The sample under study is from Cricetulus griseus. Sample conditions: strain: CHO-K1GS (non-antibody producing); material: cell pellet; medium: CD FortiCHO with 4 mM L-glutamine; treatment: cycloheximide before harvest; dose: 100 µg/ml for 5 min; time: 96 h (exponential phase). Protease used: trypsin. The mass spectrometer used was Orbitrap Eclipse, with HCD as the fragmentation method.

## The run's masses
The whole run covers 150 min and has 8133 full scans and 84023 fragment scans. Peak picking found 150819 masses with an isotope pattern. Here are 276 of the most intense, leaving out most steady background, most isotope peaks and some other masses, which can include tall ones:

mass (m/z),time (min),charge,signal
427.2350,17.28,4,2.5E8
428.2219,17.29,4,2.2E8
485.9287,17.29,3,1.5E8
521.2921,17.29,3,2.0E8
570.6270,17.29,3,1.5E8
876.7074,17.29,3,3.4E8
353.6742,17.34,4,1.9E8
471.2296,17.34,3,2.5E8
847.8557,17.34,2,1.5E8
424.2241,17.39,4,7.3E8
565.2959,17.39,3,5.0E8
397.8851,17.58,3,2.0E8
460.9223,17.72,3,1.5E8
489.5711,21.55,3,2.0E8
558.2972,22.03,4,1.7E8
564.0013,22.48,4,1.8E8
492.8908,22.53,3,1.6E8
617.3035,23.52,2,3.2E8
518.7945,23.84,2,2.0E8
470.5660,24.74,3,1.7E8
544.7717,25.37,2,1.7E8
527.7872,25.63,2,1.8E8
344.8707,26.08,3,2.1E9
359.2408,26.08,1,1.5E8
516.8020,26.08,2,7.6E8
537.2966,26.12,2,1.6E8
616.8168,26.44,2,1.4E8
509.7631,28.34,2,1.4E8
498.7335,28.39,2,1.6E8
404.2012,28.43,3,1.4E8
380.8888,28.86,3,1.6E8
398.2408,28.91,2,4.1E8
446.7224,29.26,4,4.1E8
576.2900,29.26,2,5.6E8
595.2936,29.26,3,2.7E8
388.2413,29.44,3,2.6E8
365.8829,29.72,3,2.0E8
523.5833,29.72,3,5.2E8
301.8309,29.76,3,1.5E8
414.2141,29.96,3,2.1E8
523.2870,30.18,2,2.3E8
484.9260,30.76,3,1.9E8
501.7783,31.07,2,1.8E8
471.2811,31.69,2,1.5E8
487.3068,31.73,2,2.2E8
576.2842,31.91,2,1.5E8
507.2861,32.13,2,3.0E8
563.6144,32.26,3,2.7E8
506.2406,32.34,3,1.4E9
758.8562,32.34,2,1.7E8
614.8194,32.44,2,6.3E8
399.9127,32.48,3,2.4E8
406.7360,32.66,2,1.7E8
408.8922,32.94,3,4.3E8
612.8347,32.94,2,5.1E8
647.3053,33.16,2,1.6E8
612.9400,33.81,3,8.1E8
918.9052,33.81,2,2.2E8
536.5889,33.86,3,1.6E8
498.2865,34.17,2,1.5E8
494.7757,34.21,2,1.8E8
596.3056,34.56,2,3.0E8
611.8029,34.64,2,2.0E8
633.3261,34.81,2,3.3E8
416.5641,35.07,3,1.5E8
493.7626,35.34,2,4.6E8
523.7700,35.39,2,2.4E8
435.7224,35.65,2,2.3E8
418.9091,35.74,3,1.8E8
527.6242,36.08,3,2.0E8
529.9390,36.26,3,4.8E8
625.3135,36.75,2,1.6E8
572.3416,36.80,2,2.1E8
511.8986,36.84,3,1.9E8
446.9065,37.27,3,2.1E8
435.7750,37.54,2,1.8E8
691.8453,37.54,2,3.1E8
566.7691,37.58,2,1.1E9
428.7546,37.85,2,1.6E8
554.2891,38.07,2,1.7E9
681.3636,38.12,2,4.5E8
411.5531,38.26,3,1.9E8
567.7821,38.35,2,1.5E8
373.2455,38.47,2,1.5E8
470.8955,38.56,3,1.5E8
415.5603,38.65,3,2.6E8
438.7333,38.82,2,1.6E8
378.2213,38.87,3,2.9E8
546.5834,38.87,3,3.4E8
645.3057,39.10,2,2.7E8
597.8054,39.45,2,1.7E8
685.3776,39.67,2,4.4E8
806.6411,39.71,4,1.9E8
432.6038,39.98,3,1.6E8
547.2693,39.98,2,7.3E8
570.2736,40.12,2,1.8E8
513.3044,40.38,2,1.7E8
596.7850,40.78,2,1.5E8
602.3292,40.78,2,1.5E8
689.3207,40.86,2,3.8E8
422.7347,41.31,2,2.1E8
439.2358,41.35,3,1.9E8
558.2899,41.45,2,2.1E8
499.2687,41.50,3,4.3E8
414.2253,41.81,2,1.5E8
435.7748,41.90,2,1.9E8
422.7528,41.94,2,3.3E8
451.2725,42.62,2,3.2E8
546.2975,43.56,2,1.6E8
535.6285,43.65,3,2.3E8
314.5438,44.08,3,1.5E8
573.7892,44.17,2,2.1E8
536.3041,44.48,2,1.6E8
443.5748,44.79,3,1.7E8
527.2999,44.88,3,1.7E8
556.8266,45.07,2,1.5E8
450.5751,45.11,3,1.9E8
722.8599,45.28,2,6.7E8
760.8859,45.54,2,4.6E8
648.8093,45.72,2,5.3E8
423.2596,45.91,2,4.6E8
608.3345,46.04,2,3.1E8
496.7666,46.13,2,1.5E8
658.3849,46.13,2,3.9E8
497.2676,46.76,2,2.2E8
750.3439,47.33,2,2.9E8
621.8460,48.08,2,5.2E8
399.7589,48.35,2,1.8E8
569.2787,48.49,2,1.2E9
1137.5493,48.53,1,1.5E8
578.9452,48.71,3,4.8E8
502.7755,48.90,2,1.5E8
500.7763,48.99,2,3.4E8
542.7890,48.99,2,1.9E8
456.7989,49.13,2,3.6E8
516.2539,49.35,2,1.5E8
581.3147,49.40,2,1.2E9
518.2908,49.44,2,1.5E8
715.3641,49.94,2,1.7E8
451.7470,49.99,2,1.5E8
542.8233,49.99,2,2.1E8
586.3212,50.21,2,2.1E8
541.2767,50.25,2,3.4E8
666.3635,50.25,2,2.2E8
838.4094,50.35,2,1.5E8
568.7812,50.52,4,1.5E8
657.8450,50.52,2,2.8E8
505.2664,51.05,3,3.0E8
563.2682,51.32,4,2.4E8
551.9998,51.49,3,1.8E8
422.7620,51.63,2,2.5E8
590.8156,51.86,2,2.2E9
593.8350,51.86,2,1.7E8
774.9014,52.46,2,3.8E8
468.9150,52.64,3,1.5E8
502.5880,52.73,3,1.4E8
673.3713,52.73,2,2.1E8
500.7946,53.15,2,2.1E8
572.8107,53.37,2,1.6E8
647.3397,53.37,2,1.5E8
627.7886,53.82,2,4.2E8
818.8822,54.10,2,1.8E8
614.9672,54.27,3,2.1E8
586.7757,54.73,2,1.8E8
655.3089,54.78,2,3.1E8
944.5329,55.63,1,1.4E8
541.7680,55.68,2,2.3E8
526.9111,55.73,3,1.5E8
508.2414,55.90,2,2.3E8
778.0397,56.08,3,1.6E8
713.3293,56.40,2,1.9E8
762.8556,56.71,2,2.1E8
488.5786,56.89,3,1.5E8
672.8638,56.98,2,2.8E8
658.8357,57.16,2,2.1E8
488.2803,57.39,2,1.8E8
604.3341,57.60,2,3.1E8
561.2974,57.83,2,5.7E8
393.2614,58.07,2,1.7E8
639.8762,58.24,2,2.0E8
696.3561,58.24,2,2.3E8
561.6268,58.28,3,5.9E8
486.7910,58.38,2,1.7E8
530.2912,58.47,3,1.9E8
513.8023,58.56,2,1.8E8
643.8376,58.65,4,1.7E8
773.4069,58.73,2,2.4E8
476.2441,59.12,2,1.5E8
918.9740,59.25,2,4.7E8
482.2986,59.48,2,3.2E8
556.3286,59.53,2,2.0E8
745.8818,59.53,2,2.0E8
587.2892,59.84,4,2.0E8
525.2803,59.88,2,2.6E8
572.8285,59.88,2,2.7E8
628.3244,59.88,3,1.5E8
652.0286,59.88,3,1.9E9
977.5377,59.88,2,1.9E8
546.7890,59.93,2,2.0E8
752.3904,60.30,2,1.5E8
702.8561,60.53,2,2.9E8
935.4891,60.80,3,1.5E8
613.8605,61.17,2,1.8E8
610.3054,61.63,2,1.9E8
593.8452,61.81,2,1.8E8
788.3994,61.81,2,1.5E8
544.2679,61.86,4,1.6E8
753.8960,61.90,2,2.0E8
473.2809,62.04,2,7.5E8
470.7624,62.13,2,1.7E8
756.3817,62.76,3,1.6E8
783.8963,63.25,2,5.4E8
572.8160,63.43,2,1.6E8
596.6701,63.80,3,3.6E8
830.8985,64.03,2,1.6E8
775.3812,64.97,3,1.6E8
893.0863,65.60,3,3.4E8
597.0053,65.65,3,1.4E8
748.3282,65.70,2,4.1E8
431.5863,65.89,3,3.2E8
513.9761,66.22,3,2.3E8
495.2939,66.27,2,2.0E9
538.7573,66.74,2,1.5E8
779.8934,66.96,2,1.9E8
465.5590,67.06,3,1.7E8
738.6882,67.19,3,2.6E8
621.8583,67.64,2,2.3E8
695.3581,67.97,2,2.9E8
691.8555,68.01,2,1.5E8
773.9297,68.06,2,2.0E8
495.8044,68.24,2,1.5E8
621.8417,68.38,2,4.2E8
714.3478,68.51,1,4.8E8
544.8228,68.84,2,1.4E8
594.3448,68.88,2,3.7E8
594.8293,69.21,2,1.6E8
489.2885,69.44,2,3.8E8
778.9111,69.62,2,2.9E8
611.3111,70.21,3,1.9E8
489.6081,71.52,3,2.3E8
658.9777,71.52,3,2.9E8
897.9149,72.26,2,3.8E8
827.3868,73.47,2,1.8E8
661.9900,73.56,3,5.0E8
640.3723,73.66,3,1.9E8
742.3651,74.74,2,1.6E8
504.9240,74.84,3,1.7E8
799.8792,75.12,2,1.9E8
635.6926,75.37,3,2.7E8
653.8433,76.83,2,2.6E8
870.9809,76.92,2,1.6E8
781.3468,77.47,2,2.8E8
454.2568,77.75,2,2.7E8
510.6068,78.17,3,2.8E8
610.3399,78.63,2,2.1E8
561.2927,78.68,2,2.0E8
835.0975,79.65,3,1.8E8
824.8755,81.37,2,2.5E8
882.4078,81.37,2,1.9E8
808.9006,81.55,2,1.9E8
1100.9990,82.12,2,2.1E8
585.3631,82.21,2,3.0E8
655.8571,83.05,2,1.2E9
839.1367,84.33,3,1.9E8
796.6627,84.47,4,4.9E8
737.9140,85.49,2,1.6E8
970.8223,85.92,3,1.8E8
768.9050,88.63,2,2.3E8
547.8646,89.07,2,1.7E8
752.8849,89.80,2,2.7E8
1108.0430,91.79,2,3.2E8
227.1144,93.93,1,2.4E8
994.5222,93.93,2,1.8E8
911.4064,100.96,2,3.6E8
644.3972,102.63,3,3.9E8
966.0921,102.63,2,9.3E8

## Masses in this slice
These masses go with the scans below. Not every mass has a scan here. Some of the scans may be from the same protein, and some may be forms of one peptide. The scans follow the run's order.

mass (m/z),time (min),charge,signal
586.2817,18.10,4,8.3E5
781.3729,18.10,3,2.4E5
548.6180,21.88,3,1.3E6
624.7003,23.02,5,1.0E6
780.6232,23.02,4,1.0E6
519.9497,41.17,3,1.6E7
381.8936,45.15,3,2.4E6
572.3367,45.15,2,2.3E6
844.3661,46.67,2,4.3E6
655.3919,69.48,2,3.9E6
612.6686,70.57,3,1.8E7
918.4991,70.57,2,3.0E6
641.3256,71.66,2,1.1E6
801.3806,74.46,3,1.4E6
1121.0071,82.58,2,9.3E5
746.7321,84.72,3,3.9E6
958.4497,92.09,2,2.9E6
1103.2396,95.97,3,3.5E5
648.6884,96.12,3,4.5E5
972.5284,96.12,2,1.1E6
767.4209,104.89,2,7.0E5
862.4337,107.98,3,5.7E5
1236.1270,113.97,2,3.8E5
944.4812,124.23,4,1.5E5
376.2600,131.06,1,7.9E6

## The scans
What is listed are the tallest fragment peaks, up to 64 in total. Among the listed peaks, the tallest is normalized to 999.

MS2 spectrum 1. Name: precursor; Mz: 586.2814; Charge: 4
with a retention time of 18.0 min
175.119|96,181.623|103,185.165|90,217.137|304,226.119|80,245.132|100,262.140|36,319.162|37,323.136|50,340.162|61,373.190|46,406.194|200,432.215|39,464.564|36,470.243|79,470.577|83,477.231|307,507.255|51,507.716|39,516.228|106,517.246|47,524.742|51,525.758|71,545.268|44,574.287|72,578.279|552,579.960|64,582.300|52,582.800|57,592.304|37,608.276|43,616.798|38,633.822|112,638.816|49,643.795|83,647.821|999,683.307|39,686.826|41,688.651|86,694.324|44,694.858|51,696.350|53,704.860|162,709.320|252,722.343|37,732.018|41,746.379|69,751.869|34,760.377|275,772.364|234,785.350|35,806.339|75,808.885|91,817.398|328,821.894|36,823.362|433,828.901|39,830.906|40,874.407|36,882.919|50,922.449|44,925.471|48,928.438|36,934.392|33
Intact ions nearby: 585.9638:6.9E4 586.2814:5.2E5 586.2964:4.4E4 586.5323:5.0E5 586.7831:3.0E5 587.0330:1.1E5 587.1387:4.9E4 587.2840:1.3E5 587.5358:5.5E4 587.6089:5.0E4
Proposed peptides:
#1 MLQSTAHRPSGQPQNMTASGDK | 99%
Identified fragments: b(12)²⁺ (647.821), y(6) (578.279), y(8) (823.362), b(15)²⁺ (817.398), y(5) (477.231), a(2) (217.137), b(14)²⁺ (760.377), y(7) (709.320), y(4) (406.194), y(10)-NH3²⁺ (516.228), b(2) (245.132), b(15)-NH3²⁺ (808.885), int. QP (226.119), y(8)-NH3 (806.339), int. PQN (340.162), b(13)²⁺ (696.350), y(10)²⁺ (524.742), b(14)³⁺ (507.255), b(16)²⁺ (882.919), b(12)-H2O²⁺ (638.816), b(8) (925.471), b(3) (373.190), b(20)³⁺ (694.324), b(15)³⁺ (545.268), y(12)-H2O²⁺ (608.276), b(12)³⁺ (432.215), y(3) (319.162), b(13)³⁺ (464.564), b(16)-NH3²⁺ (874.407), y(2) (262.140), b(14)-NH3²⁺ (751.869), y(9)-NH3 (934.392)

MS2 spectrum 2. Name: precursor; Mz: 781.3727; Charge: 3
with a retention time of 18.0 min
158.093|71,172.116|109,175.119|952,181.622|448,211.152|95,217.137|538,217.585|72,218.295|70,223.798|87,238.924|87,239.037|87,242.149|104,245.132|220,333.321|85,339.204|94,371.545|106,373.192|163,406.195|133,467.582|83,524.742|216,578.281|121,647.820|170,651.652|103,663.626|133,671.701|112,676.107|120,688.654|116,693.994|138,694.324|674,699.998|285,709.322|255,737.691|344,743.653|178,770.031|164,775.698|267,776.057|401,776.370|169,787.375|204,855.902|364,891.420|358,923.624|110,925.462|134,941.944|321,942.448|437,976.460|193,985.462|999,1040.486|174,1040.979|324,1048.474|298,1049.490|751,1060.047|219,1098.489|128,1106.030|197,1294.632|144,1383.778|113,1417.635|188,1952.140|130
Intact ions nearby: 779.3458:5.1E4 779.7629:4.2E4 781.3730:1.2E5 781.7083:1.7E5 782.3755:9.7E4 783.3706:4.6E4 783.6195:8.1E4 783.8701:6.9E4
Same neutral mass as scan 1, in a different charge state and at about the same time. The peaks in common include scan 1's b(2), b(3), b(8), b(12)²⁺, y(4), y(6), y(7) and y(10)²⁺.
Proposed peptides:
#1 MLQSTAHRPSGQPQNMTASGDK | 99%
Identified fragments: y(19)²⁺ (985.462), y(20)²⁺ (1049.490), a(2) (217.137), y(18)²⁺ M+1 (942.448), y(16)²⁺ (855.902), y(17)²⁺ (891.420), y(21)³⁺ (737.691), b(20)²⁺ (1040.979), y(18)²⁺ (941.944), y(10) (1048.474), y(20)³⁺ (699.998), p-NH3³⁺ (775.698), y(7) (709.322), b(2) (245.132), y(10)²⁺ (524.742), y(15)²⁺ (787.375), y(21)²⁺ (1106.030), y(19)-H2O²⁺ (976.460), y(14) (1417.635), y(20)-H2O²⁺ (1040.486), b(12)²⁺ (647.820), b(3) (373.192), b(12) (1294.632), b(8) (925.462), y(4) (406.195), b(21)²⁺ (1098.489), y(6) (578.281), int. LQ (242.149)

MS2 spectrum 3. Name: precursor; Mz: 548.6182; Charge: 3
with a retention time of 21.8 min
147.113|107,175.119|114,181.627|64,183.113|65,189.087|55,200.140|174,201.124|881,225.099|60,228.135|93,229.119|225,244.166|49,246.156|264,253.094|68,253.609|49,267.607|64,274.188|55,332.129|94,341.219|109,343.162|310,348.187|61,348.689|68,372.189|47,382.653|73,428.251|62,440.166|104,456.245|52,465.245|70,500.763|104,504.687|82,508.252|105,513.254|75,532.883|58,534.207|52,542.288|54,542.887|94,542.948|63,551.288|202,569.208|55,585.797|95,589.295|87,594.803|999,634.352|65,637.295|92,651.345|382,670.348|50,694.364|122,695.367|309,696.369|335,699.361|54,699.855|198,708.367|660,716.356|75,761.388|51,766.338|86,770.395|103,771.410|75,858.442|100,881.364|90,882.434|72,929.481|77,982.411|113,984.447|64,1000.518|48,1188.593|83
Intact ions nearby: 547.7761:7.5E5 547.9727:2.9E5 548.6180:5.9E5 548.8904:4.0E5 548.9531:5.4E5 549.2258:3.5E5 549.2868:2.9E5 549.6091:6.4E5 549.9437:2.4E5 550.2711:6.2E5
Proposed peptides:
#1 DLNISTAASHSGTNKK | 99%
Identified fragments: y(12)²⁺ (594.803), a(2) (201.124), y(14)²⁺ (708.367), y(13)²⁺ (651.345), b(3) (343.162), b(2) (229.119), y(11)²⁺ (551.288), y(14)-NH3²⁺ (699.855), int. LN-CO (200.140), int. LNI (341.219), y(1) (147.113), y(10)²⁺ (500.763), y(8) (858.442), y(12)-H2O²⁺ (585.797), int. LN (228.135), y(12) (1188.593), y(9) (929.481), y(7) (771.410), y(9)²⁺ (465.245), y(6) (634.352), a(4) (428.251), int. SH (225.099), int. ST (189.087), y(14)-H2O²⁺ (699.361), b(4) (456.245), y(10) (1000.518)

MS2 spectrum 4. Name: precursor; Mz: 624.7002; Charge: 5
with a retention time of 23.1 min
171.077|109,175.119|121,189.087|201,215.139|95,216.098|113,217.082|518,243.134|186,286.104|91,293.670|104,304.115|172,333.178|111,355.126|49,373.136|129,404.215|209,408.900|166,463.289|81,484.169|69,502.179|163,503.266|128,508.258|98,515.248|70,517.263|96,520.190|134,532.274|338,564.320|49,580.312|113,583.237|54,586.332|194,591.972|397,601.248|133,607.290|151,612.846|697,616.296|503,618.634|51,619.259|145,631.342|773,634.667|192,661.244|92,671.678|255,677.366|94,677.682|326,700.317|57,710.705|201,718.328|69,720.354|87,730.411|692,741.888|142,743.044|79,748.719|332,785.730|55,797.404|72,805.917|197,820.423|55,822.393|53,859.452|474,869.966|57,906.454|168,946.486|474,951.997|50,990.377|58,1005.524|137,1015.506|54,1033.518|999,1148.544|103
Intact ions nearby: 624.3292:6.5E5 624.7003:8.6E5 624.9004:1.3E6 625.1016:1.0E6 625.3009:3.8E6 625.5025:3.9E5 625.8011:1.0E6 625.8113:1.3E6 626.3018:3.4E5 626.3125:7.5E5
Proposed peptides:
#1 NTNSEDSQNVEYKQEEPSDQQRPLKR | 99%
Identified fragments: y(10)²⁺ (612.846), y(18)³⁺ (748.719), y(16)³⁺ (677.682), y(17)³⁺ (710.705), y(13)²⁺ (805.917), y(15)³⁺ (634.667), y(10)³⁺ (408.900), y(12)²⁺ (741.888), y(1) (175.119), y(14)³⁺ (580.312), b(2) (216.098), y(11)²⁺ (677.366), b(6) (661.244), y(7)²⁺ (463.289), y(13)-NH3²⁺ (797.404), int. KQEE (515.248), b(9) (990.377), y(14)²⁺ (869.966), y(20)³⁺ (820.423), y(9)²⁺ (564.320)
Probably co-isolated: TDSSEVVQAGEK, charge 2, m/z 625.30; its peaks: b(2) (217.082), b(3) (304.115), y(3) (333.178), y(4) (404.215), b(5) (520.190), y(5) (532.274), b(6) (619.259), y(6) (631.342), b(7) (718.328), y(7) (730.411), y(8) (859.452), y(9) (946.486), y(10) (1033.518), y(11) (1148.544)

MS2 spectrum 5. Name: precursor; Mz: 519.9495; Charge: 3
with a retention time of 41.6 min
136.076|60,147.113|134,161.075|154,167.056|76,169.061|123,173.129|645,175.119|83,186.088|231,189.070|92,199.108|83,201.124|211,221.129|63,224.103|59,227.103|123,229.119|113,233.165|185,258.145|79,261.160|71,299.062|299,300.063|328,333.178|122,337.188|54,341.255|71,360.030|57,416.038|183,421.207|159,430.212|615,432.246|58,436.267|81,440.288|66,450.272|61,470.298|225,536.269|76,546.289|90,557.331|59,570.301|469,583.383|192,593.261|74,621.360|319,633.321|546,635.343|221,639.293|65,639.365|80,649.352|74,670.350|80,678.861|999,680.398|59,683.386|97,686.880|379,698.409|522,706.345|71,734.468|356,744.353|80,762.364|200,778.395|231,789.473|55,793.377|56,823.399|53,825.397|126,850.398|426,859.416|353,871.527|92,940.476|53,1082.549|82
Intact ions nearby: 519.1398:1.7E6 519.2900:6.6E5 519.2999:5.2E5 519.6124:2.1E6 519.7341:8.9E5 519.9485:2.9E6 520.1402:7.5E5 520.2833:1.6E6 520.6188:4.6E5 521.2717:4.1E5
Proposed peptides:
#1 GQMGALEHPVLIHR | 90%
Identified fragments: y(12)²⁺ (686.880), y(6) (734.468), y(11)²⁺ (621.360), b(2) (186.088), b(2)-NH3 (169.061), y(7) (871.527), y(1) (175.119), y(7)²⁺ (436.267), y(4)-NH3²⁺ (261.160), y(9)²⁺ (557.331)
Probably co-isolated: KLVEIDPESNVGEK, charge 3, m/z 519.61; its peaks: y(1) (147.113), y(3) (333.178), b(3) (341.255), y(4) (432.246), b(4) (470.298), y(5) (546.289), b(5) (583.383), y(6) (633.321), b(6) (698.409), y(7) (762.364), y(8) (859.416)

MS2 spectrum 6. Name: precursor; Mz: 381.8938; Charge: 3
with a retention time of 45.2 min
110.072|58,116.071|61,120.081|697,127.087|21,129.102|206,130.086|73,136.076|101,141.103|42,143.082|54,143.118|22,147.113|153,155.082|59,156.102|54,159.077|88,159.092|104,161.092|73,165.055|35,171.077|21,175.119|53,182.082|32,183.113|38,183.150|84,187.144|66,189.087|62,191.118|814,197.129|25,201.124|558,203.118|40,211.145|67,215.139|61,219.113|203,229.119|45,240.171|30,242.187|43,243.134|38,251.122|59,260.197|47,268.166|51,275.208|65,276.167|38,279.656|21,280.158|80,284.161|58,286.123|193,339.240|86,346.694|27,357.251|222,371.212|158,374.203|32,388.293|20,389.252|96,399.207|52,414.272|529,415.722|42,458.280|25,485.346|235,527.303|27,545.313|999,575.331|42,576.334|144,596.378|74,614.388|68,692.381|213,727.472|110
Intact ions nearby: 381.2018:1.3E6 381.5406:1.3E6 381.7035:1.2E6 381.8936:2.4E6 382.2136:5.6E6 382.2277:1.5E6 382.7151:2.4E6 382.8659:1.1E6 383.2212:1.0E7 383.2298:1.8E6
Proposed peptides:
#1 DISTLEPLKK | 70%
#2 DLSTIEPLKK | 25%
The sequence fits with Ile and with Leu.
Identified fragments, assuming the first: a(2) (201.124), y(4) (485.346), y(1)-H2O (129.102), y(1) (147.113), y(6) (727.472), y(5)-H2O (596.378), y(1)-NH3 (130.086), y(5) (614.388), y(2) (275.208), b(2) (229.119), y(8)²⁺ (458.280), y(3) (388.293)
Probably co-isolated: AFMGPLK, charge 2, m/z 382.21; its peaks: b(2) (219.113), y(2) (260.197), y(3) (357.251), y(4) (414.272), y(5) (545.313), y(6) (692.381)

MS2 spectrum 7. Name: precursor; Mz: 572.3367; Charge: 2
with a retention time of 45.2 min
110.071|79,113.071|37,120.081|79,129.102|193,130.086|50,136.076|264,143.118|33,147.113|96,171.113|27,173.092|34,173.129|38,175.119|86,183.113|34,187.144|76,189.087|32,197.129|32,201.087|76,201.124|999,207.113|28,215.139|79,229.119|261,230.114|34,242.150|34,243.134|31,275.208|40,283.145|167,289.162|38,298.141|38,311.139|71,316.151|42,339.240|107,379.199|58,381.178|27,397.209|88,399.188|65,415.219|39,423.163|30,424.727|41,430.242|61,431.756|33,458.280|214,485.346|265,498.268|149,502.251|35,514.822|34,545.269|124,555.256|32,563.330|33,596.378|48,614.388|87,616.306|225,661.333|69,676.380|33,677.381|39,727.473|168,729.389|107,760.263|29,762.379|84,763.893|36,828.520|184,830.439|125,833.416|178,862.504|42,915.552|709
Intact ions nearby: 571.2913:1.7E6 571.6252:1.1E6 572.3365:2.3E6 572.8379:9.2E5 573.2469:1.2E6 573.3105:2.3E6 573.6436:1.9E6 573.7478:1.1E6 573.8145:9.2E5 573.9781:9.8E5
Proposed peptides:
#1 DISTLEPLKK | 70%
#2 DLSTIEPLKK | 25%
The sequence fits with Ile and with Leu.
Identified fragments, assuming the first: a(2) (201.124), y(8) (915.552), y(4) (485.346), b(2) (229.119), y(8)²⁺ (458.280), y(1)-H2O (129.102), y(7) (828.520), y(6) (727.473), int. PLK (339.240), y(1) (147.113), y(5) (614.388), int. TL (215.139), int. TL-CO (187.144), b(4)-H2O (399.188), y(1)-NH3 (130.086), y(5)-H2O (596.378), b(3) (316.151), y(2) (275.208), b(3)-H2O (298.141), y(9)²⁺ (514.822), p-H2O²⁺ (563.330), int. TL-H2O (197.129), int. ST (189.087), int. LE (243.134)

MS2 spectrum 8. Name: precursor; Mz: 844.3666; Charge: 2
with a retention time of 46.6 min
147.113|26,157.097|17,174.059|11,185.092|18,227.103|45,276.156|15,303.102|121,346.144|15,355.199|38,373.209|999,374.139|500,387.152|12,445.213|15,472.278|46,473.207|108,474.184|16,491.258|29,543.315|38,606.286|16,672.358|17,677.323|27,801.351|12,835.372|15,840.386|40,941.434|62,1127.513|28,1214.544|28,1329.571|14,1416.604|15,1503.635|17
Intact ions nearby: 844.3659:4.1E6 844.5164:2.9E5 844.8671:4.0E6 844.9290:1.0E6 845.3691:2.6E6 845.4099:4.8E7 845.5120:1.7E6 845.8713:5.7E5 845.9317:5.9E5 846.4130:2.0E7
Proposed peptides:
#1 SPSSDSWTYADASTGR | 90%
Identified fragments: y(9) (941.434), y(8) (840.386), y(5) (491.258), y(10) (1127.513), y(11) (1214.544), y(7) (677.323), b(2) (185.092), a(2) (157.097), y(14) (1503.635), b(5) (474.184), y(6) (606.286), y(13) (1416.604), y(12) (1329.571)

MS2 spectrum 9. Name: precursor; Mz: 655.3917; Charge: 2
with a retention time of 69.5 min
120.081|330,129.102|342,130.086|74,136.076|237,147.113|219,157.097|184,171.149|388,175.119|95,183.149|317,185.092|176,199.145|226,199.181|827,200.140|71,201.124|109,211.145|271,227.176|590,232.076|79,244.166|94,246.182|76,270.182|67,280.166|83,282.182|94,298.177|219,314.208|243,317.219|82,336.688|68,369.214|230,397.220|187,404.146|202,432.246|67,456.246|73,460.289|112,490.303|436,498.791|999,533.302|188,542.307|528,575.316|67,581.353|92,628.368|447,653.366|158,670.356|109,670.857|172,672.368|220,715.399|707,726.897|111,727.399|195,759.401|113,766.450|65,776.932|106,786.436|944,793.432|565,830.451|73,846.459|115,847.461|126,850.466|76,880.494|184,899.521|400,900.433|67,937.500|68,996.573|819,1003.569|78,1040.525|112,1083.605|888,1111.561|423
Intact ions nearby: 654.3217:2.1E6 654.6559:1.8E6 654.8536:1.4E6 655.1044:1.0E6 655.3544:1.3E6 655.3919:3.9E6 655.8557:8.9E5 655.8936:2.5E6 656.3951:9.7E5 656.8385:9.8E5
Proposed peptides:
#1 LISPLASPVDAVK | 99%
Identified fragments: y(10)²⁺ (498.791), y(8) (786.436), y(11) (1083.605), a(2) (199.181), y(10) (996.573), y(7) (715.399), b(2) (227.176), y(11)²⁺ (542.307), y(6) (628.368), y(9) (899.521), y(1)-H2O (129.102), int. PL-CO (183.149), int. PL (211.145), b(3) (314.208), int. SPLA (369.214), int. ISP (298.177), y(1) (147.113), y(11)-H2O²⁺ (533.302), int. SP-CO (157.097), int. SP (185.092), int. IS (201.124), int. PLA (282.182), int. ISP-H2O (280.166), y(3) (317.219), y(2) (246.182), y(1)-NH3 (130.086), y(4) (432.246)
Probably co-isolated: VVAC[+57.0215]NLYPFVK, charge 2, m/z 655.35; its peaks: b(2) (199.145), b(3) (270.182), y(4) (490.303), y(5) (653.366), y(6) (766.450), y(7) (880.494), y(8) (1040.525), y(9) (1111.561)

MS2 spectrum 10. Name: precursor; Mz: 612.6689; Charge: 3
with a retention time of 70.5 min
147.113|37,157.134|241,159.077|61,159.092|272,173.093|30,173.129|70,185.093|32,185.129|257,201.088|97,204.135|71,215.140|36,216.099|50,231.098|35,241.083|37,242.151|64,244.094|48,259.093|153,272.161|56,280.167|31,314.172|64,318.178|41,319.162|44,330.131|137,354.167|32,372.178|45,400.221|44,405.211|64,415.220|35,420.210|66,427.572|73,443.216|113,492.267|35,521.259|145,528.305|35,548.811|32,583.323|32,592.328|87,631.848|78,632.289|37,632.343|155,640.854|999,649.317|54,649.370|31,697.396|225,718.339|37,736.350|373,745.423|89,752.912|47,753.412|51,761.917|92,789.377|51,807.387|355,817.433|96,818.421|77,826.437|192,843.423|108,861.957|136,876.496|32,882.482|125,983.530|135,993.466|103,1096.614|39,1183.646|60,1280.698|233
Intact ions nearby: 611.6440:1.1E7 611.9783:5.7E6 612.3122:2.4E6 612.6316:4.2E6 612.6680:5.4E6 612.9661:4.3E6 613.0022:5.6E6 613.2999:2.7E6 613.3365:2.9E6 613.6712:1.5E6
Proposed peptides:
#1 LAEELPSLTHLNLSGNK | 99%
Identified fragments: y(12)²⁺ (640.854), b(2) (185.129), a(2) (157.134), y(12) (1280.698), y(13)²⁺ (697.396), y(15)²⁺ (826.437), y(6) (632.343), int. EE (259.093), int. AEE (330.131), y(16)²⁺ (861.957), y(9) (983.530), y(8) (882.482), b(4) (443.216), int. AE (201.088), y(15)-H2O²⁺ (817.433), y(14)²⁺ (761.917), y(7) (745.423), y(11)²⁺ (592.328), y(12)-H2O²⁺ (631.848), b(3) (314.172), y(4) (405.211), y(11) (1183.646), y(14)-H2O²⁺ M+1 (753.412), y(14)-H2O²⁺ (752.912), int. EEL (372.178), y(3) (318.178), y(10) (1096.614), y(1) (147.113), int. EE-H2O (241.083), int. LT (215.140), y(9)²⁺ (492.267), int. EE-CO (231.098), a(4) (415.220), int. EEL-H2O (354.167), y(11)-H2O²⁺ (583.323), int. PS (185.093), y(10)²⁺ (548.811), int. PSLTHL (649.370), int. AE-CO (173.093)
Probably co-isolated: SALQSINEWASQTTDGK, charge 3, m/z 612.63; its peaks: b(2) (159.077), y(2) (204.135), b(3) (272.161), y(3) (319.162), b(4) (400.221), y(4) (420.210), y(5) (521.259), y(6) (649.317), y(7) (736.350), y(8) (807.387), b(8) (843.423), y(9) (993.466)

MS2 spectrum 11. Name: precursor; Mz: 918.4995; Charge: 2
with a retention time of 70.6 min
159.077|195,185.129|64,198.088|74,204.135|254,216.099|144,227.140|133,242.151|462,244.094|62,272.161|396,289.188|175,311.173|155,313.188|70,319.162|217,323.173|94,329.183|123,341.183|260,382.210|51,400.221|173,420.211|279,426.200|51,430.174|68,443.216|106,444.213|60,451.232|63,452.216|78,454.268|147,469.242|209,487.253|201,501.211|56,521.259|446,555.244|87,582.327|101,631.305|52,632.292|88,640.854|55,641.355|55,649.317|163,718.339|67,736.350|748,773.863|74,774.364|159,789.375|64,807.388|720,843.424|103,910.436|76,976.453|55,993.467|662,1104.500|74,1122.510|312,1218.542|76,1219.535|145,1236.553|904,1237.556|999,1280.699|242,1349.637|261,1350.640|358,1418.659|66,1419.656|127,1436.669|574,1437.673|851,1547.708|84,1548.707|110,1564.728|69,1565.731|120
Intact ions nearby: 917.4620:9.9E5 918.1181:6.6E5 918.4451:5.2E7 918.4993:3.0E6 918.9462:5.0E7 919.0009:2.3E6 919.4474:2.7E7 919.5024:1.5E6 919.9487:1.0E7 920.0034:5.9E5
The same neutral mass as scan 10, at another charge and at about the same time. Recurring here: scan 10's b(2), b(4), y(12) and y(12)²⁺.
Proposed peptides:
#1 LAEELPSLTHLNLSGNK | 60%
Identified fragments: y(12) (1280.699), b(4) (443.216), b(2) (185.129), y(12)²⁺ M+1 (641.355), y(12)²⁺ (640.854)
Probably co-isolated: SALQSINEWASQTTDGK, charge 2, m/z 918.45; its peaks: b(2) (159.077), y(2) (204.135), b(3) (272.161), y(3) (319.162), b(4) (400.221), y(4) (420.211), b(5) (487.253), y(5) (521.259), y(6) (649.317), y(7) (736.350), y(8) (807.388), b(8) (843.424), y(9) (993.467), y(10) (1122.510), y(11) (1236.553), y(12) (1349.637), y(13) (1436.669), y(14) (1564.728)

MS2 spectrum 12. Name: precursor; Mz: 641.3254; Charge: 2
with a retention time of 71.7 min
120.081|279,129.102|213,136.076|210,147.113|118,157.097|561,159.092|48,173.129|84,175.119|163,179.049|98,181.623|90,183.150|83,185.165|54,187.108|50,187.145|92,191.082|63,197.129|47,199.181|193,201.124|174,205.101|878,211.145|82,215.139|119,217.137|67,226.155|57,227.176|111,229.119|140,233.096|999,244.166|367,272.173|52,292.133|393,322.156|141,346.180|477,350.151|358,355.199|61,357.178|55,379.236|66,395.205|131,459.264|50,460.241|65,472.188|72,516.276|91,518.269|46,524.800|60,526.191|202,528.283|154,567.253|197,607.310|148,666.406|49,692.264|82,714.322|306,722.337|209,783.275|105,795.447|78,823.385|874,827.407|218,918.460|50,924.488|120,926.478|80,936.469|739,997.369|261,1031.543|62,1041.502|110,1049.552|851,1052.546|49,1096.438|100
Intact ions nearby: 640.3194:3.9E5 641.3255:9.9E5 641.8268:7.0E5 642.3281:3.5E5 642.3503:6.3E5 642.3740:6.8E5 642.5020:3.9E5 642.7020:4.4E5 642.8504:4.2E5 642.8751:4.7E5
Proposed peptides:
#1 TMLLTDFSEPK | 99%
Identified fragments: b(2) (233.096), a(2) (205.101), y(7) (823.385), y(9) (1049.552), y(8) (936.469), b(3) (346.180), y(2) (244.166), immonium F (120.081), y(1)-H2O (129.102), y(6) (722.337), int. LL-CO (199.181), y(5) (607.310), int. LT (215.139), y(1) (147.113), int. LL (227.176), int. LT-CO (187.145), y(9)-H2O²⁺ (516.276), y(4) (460.241), y(9)-H2O (1031.543), y(3)-H2O (355.199), y(2)-H2O (226.155), y(8)-H2O (918.460), b(4) (459.264), int. LT-H2O (197.129)
Probably co-isolated: HDGSEPC[+57.0215]VDVLFGDGYR, charge 3, m/z 641.62; its peaks: y(1) (175.119), y(3) (395.205), b(5) (526.191), y(5) (567.253), y(6) (714.322), b(7) (783.275), y(7) (827.407), y(8) (926.478), b(9) (997.369), y(9) (1041.502), b(10) (1096.438)

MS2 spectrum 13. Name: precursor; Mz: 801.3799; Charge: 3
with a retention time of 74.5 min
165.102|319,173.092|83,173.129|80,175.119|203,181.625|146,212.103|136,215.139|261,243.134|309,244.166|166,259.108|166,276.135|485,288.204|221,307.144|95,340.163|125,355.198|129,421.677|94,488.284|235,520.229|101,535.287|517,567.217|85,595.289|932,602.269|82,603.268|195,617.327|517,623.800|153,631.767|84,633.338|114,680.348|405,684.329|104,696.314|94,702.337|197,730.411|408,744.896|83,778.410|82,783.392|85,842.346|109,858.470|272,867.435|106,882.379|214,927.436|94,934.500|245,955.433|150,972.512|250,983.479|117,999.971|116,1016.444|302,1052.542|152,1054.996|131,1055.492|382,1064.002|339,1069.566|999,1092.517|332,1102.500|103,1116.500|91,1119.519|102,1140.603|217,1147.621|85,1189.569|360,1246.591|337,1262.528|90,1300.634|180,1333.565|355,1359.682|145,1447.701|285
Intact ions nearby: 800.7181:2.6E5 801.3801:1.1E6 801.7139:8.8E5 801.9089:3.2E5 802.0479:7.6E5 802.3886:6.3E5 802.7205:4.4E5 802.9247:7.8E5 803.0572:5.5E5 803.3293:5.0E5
Proposed peptides:
#1 FQQDDAHIFC[+57.0215]APNQLEAEIR | 99%
Identified fragments: y(9) (1069.566), y(9)²⁺ (535.287), y(5) (617.327), b(2) (276.135), y(6) (730.411), y(18)-NH3²⁺ (1055.492), b(11) (1333.565), y(18)²⁺ (1064.002), y(12) (1447.701), y(7) (858.470), y(8) (972.512), y(4) (488.284), y(2) (288.204), y(10) (1140.603), y(1) (175.119), y(11) (1300.634), b(2)-NH3 (259.108), y(9)-NH3 (1052.542), b(8) (955.433), int. PN (212.103), y(18)-H2O²⁺ (1054.996), int. PNQ (340.163), y(17)²⁺ (999.971), b(7) (842.346), b(9) (1102.500), y(19)-NH3²⁺ (1119.519), a(8) (927.436), b(7)²⁺ (421.677), b(10) (1262.528), b(10)²⁺ (631.767)
Probably co-isolated: ELLGPPLGENGFAC[+57.0215]K, charge 2, m/z 801.41; its peaks: b(2) (243.134), y(2) (307.144), y(6) (696.314), y(8) (882.379), y(10) (1092.517), y(11) (1189.569), y(12) (1246.591), y(13) (1359.682)

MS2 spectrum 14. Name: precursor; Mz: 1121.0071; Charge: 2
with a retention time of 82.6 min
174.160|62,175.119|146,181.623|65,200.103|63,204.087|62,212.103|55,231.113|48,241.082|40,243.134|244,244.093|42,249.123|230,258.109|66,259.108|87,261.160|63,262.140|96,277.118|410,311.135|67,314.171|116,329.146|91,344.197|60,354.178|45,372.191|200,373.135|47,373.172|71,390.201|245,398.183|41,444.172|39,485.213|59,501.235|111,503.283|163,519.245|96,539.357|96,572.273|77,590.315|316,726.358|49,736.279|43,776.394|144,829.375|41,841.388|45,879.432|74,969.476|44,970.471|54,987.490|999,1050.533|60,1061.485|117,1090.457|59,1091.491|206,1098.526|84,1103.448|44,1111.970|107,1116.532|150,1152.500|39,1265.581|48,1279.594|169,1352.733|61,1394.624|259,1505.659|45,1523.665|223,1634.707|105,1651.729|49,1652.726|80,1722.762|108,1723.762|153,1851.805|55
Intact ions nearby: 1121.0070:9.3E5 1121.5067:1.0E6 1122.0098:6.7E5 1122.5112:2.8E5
Proposed peptides:
#1 EFLEAQEDYEPNWSLQDK | 99%
Identified fragments: y(8) (987.490), b(2) (277.118), y(5) (590.315), y(11) (1394.624), b(3) (390.201), int. LE (243.134), a(2) (249.123), y(12) (1523.665), b(3)-H2O (372.191), y(10) (1279.594), y(4) (503.283), y(14) M+1 (1723.762), y(9) (1116.532), y(6) (776.394), int. LEA (314.171), b(4)-H2O (501.235), y(14) (1722.762), y(13)-NH3 (1634.707), b(4) (519.245), y(2) (262.140), int. EAQ (329.146), b(2)-H2O (259.108), y(9)-H2O (1098.526), y(13) M+1 (1652.726), b(5)-H2O (572.273), y(3)-NH3 (373.172), int. EAQ-H2O (311.135), int. QE (258.109), int. AQ (200.103), int. FL (261.160), int. PNWS (485.213), b(15) (1851.805), int. PN (212.103), y(8)-NH3 (970.471), int. PNWSLQ (726.358), y(13) (1651.729), int. QED (373.135), y(12)-H2O (1505.659), y(8)-H2O (969.476), int. QD (244.093), int. PNW (398.183), b(7)-H2O (829.375), int. AQED (444.172)

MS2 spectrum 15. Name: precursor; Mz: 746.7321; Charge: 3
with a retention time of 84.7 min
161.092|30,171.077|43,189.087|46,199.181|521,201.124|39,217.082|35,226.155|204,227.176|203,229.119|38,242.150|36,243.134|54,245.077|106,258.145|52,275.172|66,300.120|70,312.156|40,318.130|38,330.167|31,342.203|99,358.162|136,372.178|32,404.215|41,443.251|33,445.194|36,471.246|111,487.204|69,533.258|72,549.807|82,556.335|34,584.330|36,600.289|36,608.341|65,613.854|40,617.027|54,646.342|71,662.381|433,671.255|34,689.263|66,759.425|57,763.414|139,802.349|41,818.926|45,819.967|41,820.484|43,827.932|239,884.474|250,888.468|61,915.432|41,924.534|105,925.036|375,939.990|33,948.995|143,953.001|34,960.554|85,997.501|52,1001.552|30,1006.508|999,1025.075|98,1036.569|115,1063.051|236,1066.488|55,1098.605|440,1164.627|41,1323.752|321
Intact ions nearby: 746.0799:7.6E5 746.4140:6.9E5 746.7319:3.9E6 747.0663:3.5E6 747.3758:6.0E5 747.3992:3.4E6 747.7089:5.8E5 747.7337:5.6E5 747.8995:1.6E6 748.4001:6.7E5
Proposed peptides:
#1 LLDELESDPKPLEIIEEQK | 99%
Identified fragments: y(17)²⁺ (1006.508), a(2) (199.181), y(9) (1098.605), y(11)²⁺ (662.381), y(11) (1323.752), y(15)²⁺ (884.474), y(14)²⁺ (827.932), y(18)²⁺ (1063.051), int. PK (226.155), b(2) (227.176), y(16)²⁺ (948.995), y(13)²⁺ (763.414), int. LDE (358.162), b(4) (471.246), int. DE (245.077), b(3) (342.203), y(9)²⁺ (549.807), y(4) (533.258), y(5) (646.342), int. SDP (300.120), int. DELE (487.204), y(2) (275.172), y(7) (888.468), y(6) (759.425), int. EL (243.134), y(2)-NH3 (258.145), y(17)-H2O²⁺ (997.501), int. ES-CO (189.087), y(14)-H2O²⁺ (818.926), y(3) (404.215), b(8) (915.432), y(10)²⁺ (613.854), int. LES-H2O (312.156), int. LD-CO (201.124), int. LD (229.119), b(5) (584.330), int. LESD (445.194), int. ES (217.082), a(5) (556.335), y(16)-H2O²⁺ (939.990), a(4) (443.251), int. ELE (372.178), int. LES (330.167), y(8) (1001.552)

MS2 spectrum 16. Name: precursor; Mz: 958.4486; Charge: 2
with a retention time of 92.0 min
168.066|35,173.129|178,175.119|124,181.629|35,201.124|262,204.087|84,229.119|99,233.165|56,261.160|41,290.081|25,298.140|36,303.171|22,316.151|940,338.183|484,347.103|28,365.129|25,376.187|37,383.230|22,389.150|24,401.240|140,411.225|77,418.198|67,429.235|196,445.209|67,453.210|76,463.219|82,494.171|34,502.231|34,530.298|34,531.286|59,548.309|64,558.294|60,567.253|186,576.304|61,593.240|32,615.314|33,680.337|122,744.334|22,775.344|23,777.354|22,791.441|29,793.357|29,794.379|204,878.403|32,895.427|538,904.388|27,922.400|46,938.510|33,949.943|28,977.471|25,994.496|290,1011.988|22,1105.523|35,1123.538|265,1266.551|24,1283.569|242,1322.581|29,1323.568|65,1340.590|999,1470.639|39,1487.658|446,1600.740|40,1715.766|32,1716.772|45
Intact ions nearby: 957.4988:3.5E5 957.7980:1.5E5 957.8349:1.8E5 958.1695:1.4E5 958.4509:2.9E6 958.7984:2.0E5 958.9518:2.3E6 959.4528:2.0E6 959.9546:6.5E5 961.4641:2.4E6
Proposed peptides:
#1 SLDLFGC[+57.0215]EVTNLNDYR | 99%
Identified fragments: y(11) (1340.590), b(3) (316.151), y(7) (895.427), y(2) (338.183), y(12) (1487.658), y(8) (994.496), y(9) (1123.538), b(2) (201.124), y(10) (1283.569), y(6) (794.379), b(4) (429.235), y(4) (567.253), a(2) (173.129), a(4) (401.240), y(1) (175.119), y(5) (680.337), int. LD (229.119), b(4)-H2O (411.225), y(3) (453.210), y(11)-NH3 (1323.568), a(5) (548.309), b(5) (576.304), b(5)-H2O (558.294), int. LF-CO (233.165), b(8) (922.400), y(14) M+1 (1716.772), int. LF (261.160), y(13) (1600.740), y(12)-NH3 (1470.639), int. DLF (376.187), b(3)-H2O (298.140), y(9)-H2O (1105.523), int. FGC[+57.0215]E (494.171), b(6)-H2O (615.314), y(7)-NH3 (878.403), y(14) (1715.766), y(11)-H2O (1322.581), b(7) (793.357), p-NH3²⁺ (949.943), int. GC[+57.0215]E (347.103), b(8)-H2O (904.388), y(8)-NH3 (977.471), int. FGC[+57.0215] (365.129), int. C[+57.0215]E (290.081), int. C[+57.0215]EV (389.150), y(10)-NH3 (1266.551), b(7)-H2O (775.344), y(12)²⁺ (744.334), y(6)-NH3 (777.354)

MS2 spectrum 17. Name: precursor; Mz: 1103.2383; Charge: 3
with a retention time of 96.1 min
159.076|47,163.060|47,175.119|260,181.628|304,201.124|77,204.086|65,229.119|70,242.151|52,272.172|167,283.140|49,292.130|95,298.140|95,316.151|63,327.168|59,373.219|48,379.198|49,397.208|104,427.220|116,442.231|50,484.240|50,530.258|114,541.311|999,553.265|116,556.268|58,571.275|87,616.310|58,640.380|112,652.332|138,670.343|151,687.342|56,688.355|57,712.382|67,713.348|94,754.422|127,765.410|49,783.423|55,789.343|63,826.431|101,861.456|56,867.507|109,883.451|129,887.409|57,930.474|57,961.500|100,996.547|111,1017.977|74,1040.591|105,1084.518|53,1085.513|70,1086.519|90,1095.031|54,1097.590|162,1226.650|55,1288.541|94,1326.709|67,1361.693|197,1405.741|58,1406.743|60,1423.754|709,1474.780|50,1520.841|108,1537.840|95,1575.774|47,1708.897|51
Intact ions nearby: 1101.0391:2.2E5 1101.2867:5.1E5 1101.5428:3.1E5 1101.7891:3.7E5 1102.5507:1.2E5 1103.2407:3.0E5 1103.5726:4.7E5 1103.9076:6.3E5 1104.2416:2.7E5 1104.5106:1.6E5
Proposed peptides:
#1 EVSVSSVIEEPTLDSAQLPTQTELNVPATPR | 99%
Identified fragments: y(5) (541.311), y(13) (1423.754), y(1) (175.119), y(2) (272.172), y(10) (1097.590), b(7)-H2O (670.343), y(7) (754.422), int. PTLD (427.220), y(6) (640.380), y(9) (996.547), y(8) (867.507), b(4)-H2O (397.208), b(3)-H2O (298.140), b(6)-H2O (571.275), a(2) (201.124), b(2) (229.119), y(12) (1326.709), y(13)²⁺ (712.382), b(3) (316.151), y(13)-NH3 (1406.743), int. PTQ (327.168), y(13)-H2O (1405.741), b(9) (930.474), b(7) (688.355), b(8)-H2O (783.423), int. QL (242.151), b(5)-H2O (484.240), y(3) (373.219), int. SA (159.076)

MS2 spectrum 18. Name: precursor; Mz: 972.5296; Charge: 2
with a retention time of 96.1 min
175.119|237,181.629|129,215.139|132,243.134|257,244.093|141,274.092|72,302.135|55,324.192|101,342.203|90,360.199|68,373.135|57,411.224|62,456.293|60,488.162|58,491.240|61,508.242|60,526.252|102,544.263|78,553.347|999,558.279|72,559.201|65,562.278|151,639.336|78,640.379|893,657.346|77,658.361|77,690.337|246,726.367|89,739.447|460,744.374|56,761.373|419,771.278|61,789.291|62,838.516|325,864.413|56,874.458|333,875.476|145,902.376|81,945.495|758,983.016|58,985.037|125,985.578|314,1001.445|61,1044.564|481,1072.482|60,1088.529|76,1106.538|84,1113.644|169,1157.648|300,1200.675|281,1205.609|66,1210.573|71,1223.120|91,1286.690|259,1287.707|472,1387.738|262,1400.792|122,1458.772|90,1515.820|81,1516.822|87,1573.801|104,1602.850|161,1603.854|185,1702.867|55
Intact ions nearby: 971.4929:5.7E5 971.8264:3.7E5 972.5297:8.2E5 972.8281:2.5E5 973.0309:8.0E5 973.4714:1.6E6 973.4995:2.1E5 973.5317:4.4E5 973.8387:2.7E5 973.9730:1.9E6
Proposed peptides:
#1 ELVSDLSSQFVVSPPALR | 99%
Identified fragments: y(5) (553.347), y(6) (640.379), y(12) (1287.707), y(7) (739.447), y(8) (838.516), y(9) (985.578), y(11) (1200.675), b(2) (243.134), y(1) (175.119), y(15) M+1 (1603.854), y(10) (1113.644), y(15) (1602.850), a(2) (215.139), y(13) (1400.792), b(5)-H2O (526.252), b(3)-H2O (324.192), b(3) (342.203), b(7)-H2O (726.367), y(14) M+1 (1516.822), b(10) (1106.538), y(14) (1515.820), b(5) (544.263), b(6)-H2O (639.336), b(6) (657.346), b(10)-H2O (1088.529), b(11) (1205.609), b(4)-H2O (411.224), y(4) (456.293), b(7) (744.374), int. VSD (302.135)
Probably co-isolated: NEEDATELVALAQAMNAR, charge 2, m/z 973.47; its peaks: b(2) (244.093), y(3) (360.199), b(3) (373.135), b(4) (488.162), y(4) (491.240), b(5) (559.201), y(5) (562.278), y(6) (690.337), y(7) (761.373), b(7) (789.291), y(8) (874.458), b(8) (902.376), y(9) (945.495), b(9) (1001.445), y(10) (1044.564), b(10) (1072.482), y(11) (1157.648), y(12) (1286.690), y(13) (1387.738), y(14) (1458.772), y(15) (1573.801)

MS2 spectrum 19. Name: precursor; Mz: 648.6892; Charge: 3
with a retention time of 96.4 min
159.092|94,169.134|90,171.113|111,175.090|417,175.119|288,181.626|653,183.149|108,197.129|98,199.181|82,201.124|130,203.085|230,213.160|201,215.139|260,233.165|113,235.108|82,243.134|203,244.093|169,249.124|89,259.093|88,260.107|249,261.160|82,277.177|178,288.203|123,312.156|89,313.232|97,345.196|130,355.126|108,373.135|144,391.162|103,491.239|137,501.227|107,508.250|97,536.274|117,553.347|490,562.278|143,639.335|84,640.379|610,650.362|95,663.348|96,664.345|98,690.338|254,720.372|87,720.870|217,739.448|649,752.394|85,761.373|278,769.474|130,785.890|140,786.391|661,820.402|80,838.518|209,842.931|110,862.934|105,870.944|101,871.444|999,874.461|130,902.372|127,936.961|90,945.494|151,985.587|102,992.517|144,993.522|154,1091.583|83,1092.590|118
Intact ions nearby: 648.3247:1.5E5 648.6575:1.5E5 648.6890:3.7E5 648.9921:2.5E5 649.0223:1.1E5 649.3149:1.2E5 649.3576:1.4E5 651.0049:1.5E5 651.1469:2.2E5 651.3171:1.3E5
The same neutral mass as scan 18, in a different charge state and at about the same time. Recurring here: that scan's b(2), y(1), y(5), y(6), y(7), y(8) and y(9).
Proposed peptides:
#1 ELVSDLSSQFVVSPPALR | 90%
Identified fragments: y(7) (739.448), y(6) (640.379), y(5) (553.347), y(1) (175.119), a(2) (215.139), y(8) (838.518), b(2) (243.134), y(5)²⁺ (277.177), y(2) (288.203), y(9) (985.587), b(6)-H2O (639.335)
Probably co-isolated: NEEDATELVALAQAMNAR, charge 3, m/z 649.32; its peaks: b(2) (244.093), b(3) (373.135), y(4) (491.239), y(5) (562.278), y(6) (690.338), y(7) (761.373), y(8) (874.461), b(8) (902.372), y(9) (945.494)

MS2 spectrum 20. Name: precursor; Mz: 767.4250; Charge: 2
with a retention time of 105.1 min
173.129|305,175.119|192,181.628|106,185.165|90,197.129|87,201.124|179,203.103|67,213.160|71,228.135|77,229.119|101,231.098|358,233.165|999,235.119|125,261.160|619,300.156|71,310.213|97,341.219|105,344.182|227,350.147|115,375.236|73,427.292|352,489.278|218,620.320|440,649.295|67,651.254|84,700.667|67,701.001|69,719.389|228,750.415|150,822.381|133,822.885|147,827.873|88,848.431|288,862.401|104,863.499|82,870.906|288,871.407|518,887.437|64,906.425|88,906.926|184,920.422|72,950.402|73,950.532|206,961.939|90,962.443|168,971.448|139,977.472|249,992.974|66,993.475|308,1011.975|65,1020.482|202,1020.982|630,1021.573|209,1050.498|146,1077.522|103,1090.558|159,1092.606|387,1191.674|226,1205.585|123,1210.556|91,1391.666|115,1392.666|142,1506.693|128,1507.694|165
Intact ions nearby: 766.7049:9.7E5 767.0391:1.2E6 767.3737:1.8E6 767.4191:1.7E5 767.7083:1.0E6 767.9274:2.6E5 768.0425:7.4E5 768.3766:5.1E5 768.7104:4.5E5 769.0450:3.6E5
Proposed peptides:
#1 LGLFEELWTAQVK | 60%
Identified fragments: nothing assigned
Probably co-isolated: TEIVAASLYDLLAR, charge 2, m/z 767.93; its peaks: y(1) (175.119), b(2) (231.098), b(3) (344.182), y(6) (750.415), y(7) (863.499), y(8) (950.532), y(9) (1021.573), y(10) (1092.606), y(11) (1191.674)

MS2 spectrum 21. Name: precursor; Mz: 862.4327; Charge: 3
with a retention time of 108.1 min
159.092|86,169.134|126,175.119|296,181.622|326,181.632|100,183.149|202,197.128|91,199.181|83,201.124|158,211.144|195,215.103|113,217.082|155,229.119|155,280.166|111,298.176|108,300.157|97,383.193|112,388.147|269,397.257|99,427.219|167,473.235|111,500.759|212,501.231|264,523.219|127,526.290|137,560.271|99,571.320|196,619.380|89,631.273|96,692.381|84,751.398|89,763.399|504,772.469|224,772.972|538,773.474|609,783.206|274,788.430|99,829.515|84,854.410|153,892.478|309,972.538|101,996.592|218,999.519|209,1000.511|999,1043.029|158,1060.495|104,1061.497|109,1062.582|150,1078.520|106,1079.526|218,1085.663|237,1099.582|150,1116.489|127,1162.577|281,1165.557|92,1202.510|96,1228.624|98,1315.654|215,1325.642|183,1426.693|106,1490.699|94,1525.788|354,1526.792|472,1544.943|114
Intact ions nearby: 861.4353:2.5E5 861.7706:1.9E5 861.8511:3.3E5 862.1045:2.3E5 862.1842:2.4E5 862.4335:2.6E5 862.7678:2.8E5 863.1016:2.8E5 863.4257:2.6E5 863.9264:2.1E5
Proposed peptides:
#1 DTGNIFSEPVPLSEVPDYLDHIK | 90%
Identified fragments: y(8) (1000.511), y(13)²⁺ (763.399), y(13) M+1 (1526.792), y(13) (1525.788), b(4) (388.147), b(5) (501.231), y(11) (1315.654), y(8)²⁺ (500.759), int. PLSE (427.219), y(18)²⁺ (1043.029), b(2) (217.082), y(9) (1099.582), int. PLSEV (526.290), int. PLS-H2O (280.166), a(5) (473.235), b(10) M+1 (1061.497), int. PLS (298.176), b(10) (1060.495), y(3) (397.257), y(6) (788.430), y(10) (1228.624), b(6)-NH3 (631.273)
Probably co-isolated: DLATYYSYGDFLLGK, charge 2, m/z 863.43; its peaks: b(2) (229.119), b(3) (300.157), y(9) (999.519), y(10) (1162.577), y(11) (1325.642), y(12) (1426.693)

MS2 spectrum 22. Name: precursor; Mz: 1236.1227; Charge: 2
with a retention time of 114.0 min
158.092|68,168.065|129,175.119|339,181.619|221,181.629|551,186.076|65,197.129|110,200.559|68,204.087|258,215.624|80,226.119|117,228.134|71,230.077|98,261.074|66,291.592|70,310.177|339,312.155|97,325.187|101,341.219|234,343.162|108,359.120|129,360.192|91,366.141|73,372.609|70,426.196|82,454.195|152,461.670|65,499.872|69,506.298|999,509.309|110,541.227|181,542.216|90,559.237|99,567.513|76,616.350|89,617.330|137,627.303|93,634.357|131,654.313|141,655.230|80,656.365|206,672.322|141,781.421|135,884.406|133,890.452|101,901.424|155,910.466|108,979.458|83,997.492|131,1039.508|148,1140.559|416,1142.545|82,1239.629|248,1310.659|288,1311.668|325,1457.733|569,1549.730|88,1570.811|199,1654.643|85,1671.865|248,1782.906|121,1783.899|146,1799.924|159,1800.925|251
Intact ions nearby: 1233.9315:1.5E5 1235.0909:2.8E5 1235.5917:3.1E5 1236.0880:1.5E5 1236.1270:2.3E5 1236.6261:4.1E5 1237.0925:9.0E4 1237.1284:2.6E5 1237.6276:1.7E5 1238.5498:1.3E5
Proposed peptides: none found

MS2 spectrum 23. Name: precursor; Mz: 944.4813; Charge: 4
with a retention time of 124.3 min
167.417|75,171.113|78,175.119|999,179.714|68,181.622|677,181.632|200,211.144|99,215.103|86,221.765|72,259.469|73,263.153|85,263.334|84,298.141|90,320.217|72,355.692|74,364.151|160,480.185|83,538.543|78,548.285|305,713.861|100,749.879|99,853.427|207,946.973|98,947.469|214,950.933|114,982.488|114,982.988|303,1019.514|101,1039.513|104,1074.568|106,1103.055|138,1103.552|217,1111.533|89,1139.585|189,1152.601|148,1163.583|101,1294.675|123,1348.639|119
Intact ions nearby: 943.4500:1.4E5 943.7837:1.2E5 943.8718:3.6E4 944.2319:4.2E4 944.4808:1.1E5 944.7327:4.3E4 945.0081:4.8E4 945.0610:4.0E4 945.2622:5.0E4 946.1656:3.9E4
Proposed peptides: no peptide assigned

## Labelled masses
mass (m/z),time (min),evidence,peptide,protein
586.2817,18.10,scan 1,MLQSTAHRPSGQPQNMTASGDK,Arfgap1
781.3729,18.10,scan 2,MLQSTAHRPSGQPQNMTASGDK,Arfgap1
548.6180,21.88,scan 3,DLNISTAASHSGTNKK,Ahctf1
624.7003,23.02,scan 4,NTNSEDSQNVEYKQEEPSDQQRPLKR,Ahctf1
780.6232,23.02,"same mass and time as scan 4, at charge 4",NTNSEDSQNVEYKQEEPSDQQRPLKR,Ahctf1
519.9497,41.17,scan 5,GQMGALEHPVLIHR,"Threonine--tRNA ligase, mitochondrial (A0A061IL86)"
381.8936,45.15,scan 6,DISTLEPLKK (I or L uncertain),Anp32b
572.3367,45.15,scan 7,DISTLEPLKK (I or L uncertain),Anp32b
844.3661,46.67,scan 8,SPSSDSWTYADASTGR,Arfgap1
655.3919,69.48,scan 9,LISPLASPVDAVK,Ahctf1
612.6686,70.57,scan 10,LAEELPSLTHLNLSGNK,Anp32b
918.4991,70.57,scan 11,LAEELPSLTHLNLSGNK (uncertain),"Anp32b, if the peptide is right"
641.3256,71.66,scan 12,TMLLTDFSEPK,Ahctf1
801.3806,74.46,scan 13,FQQDDAHIFC[+57.0215]APNQLEAEIR,"Threonine--tRNA ligase, mitochondrial (A0A061IL86)"
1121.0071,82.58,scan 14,EFLEAQEDYEPNWSLQDK,Arfgap1
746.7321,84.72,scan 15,LLDELESDPKPLEIIEEQK,Ahctf1
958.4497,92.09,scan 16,SLDLFGC[+57.0215]EVTNLNDYR,Anp32b
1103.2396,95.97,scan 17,EVSVSSVIEEPTLDSAQLPTQTELNVPATPR,Ahctf1
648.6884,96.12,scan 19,ELVSDLSSQFVVSPPALR,Ahctf1
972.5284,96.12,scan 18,ELVSDLSSQFVVSPPALR,Ahctf1
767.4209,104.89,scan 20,LGLFEELWTAQVK (uncertain),"Threonine--tRNA ligase, mitochondrial (A0A061IL86), if the peptide is right"
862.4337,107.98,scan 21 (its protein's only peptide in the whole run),DTGNIFSEPVPLSEVPDYLDHIK,Brpf1 (rests on one peptide)
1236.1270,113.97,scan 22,unknown,-
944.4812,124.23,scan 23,unknown,-
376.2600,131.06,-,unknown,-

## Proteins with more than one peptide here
- Scans 1, 2, 8 and 14: 3 peptides of ADP-ribosylation factor GTPase-activating protein 1 (Arfgap1, A0A9J7JU57). These scans cover residues 211-228, 267-288 and 468-483 of its 541 residues.
- Scans 3, 4, 9, 12, 15, 17, 18 and 19: 7 peptides of AT hook containing transcription factor 1 (Ahctf1, A0A8C2MCJ9). These scans cover residues 1875-1890, 1893-1918, 1925-1955, 2079-2089, 2118-2135, 2147-2165 and 2194-2206 of its 2241 residues.
- Scans 5 and 13: 2 peptides of Threonine--tRNA ligase, mitochondrial (H671_1g2052, A0A061IL86). These scans cover residues 459-478 and 606-619 of its 751 residues. Scan 20 may belong here too.
- Scans 6, 7, 10 and 16: 3 peptides of Acidic leucine-rich nuclear phosphoprotein 32 family member (Anp32b, A0A8C2LFU1). These scans cover residues 83-99, 102-111 and 117-132 of its 272 residues. Scan 11 may belong here too.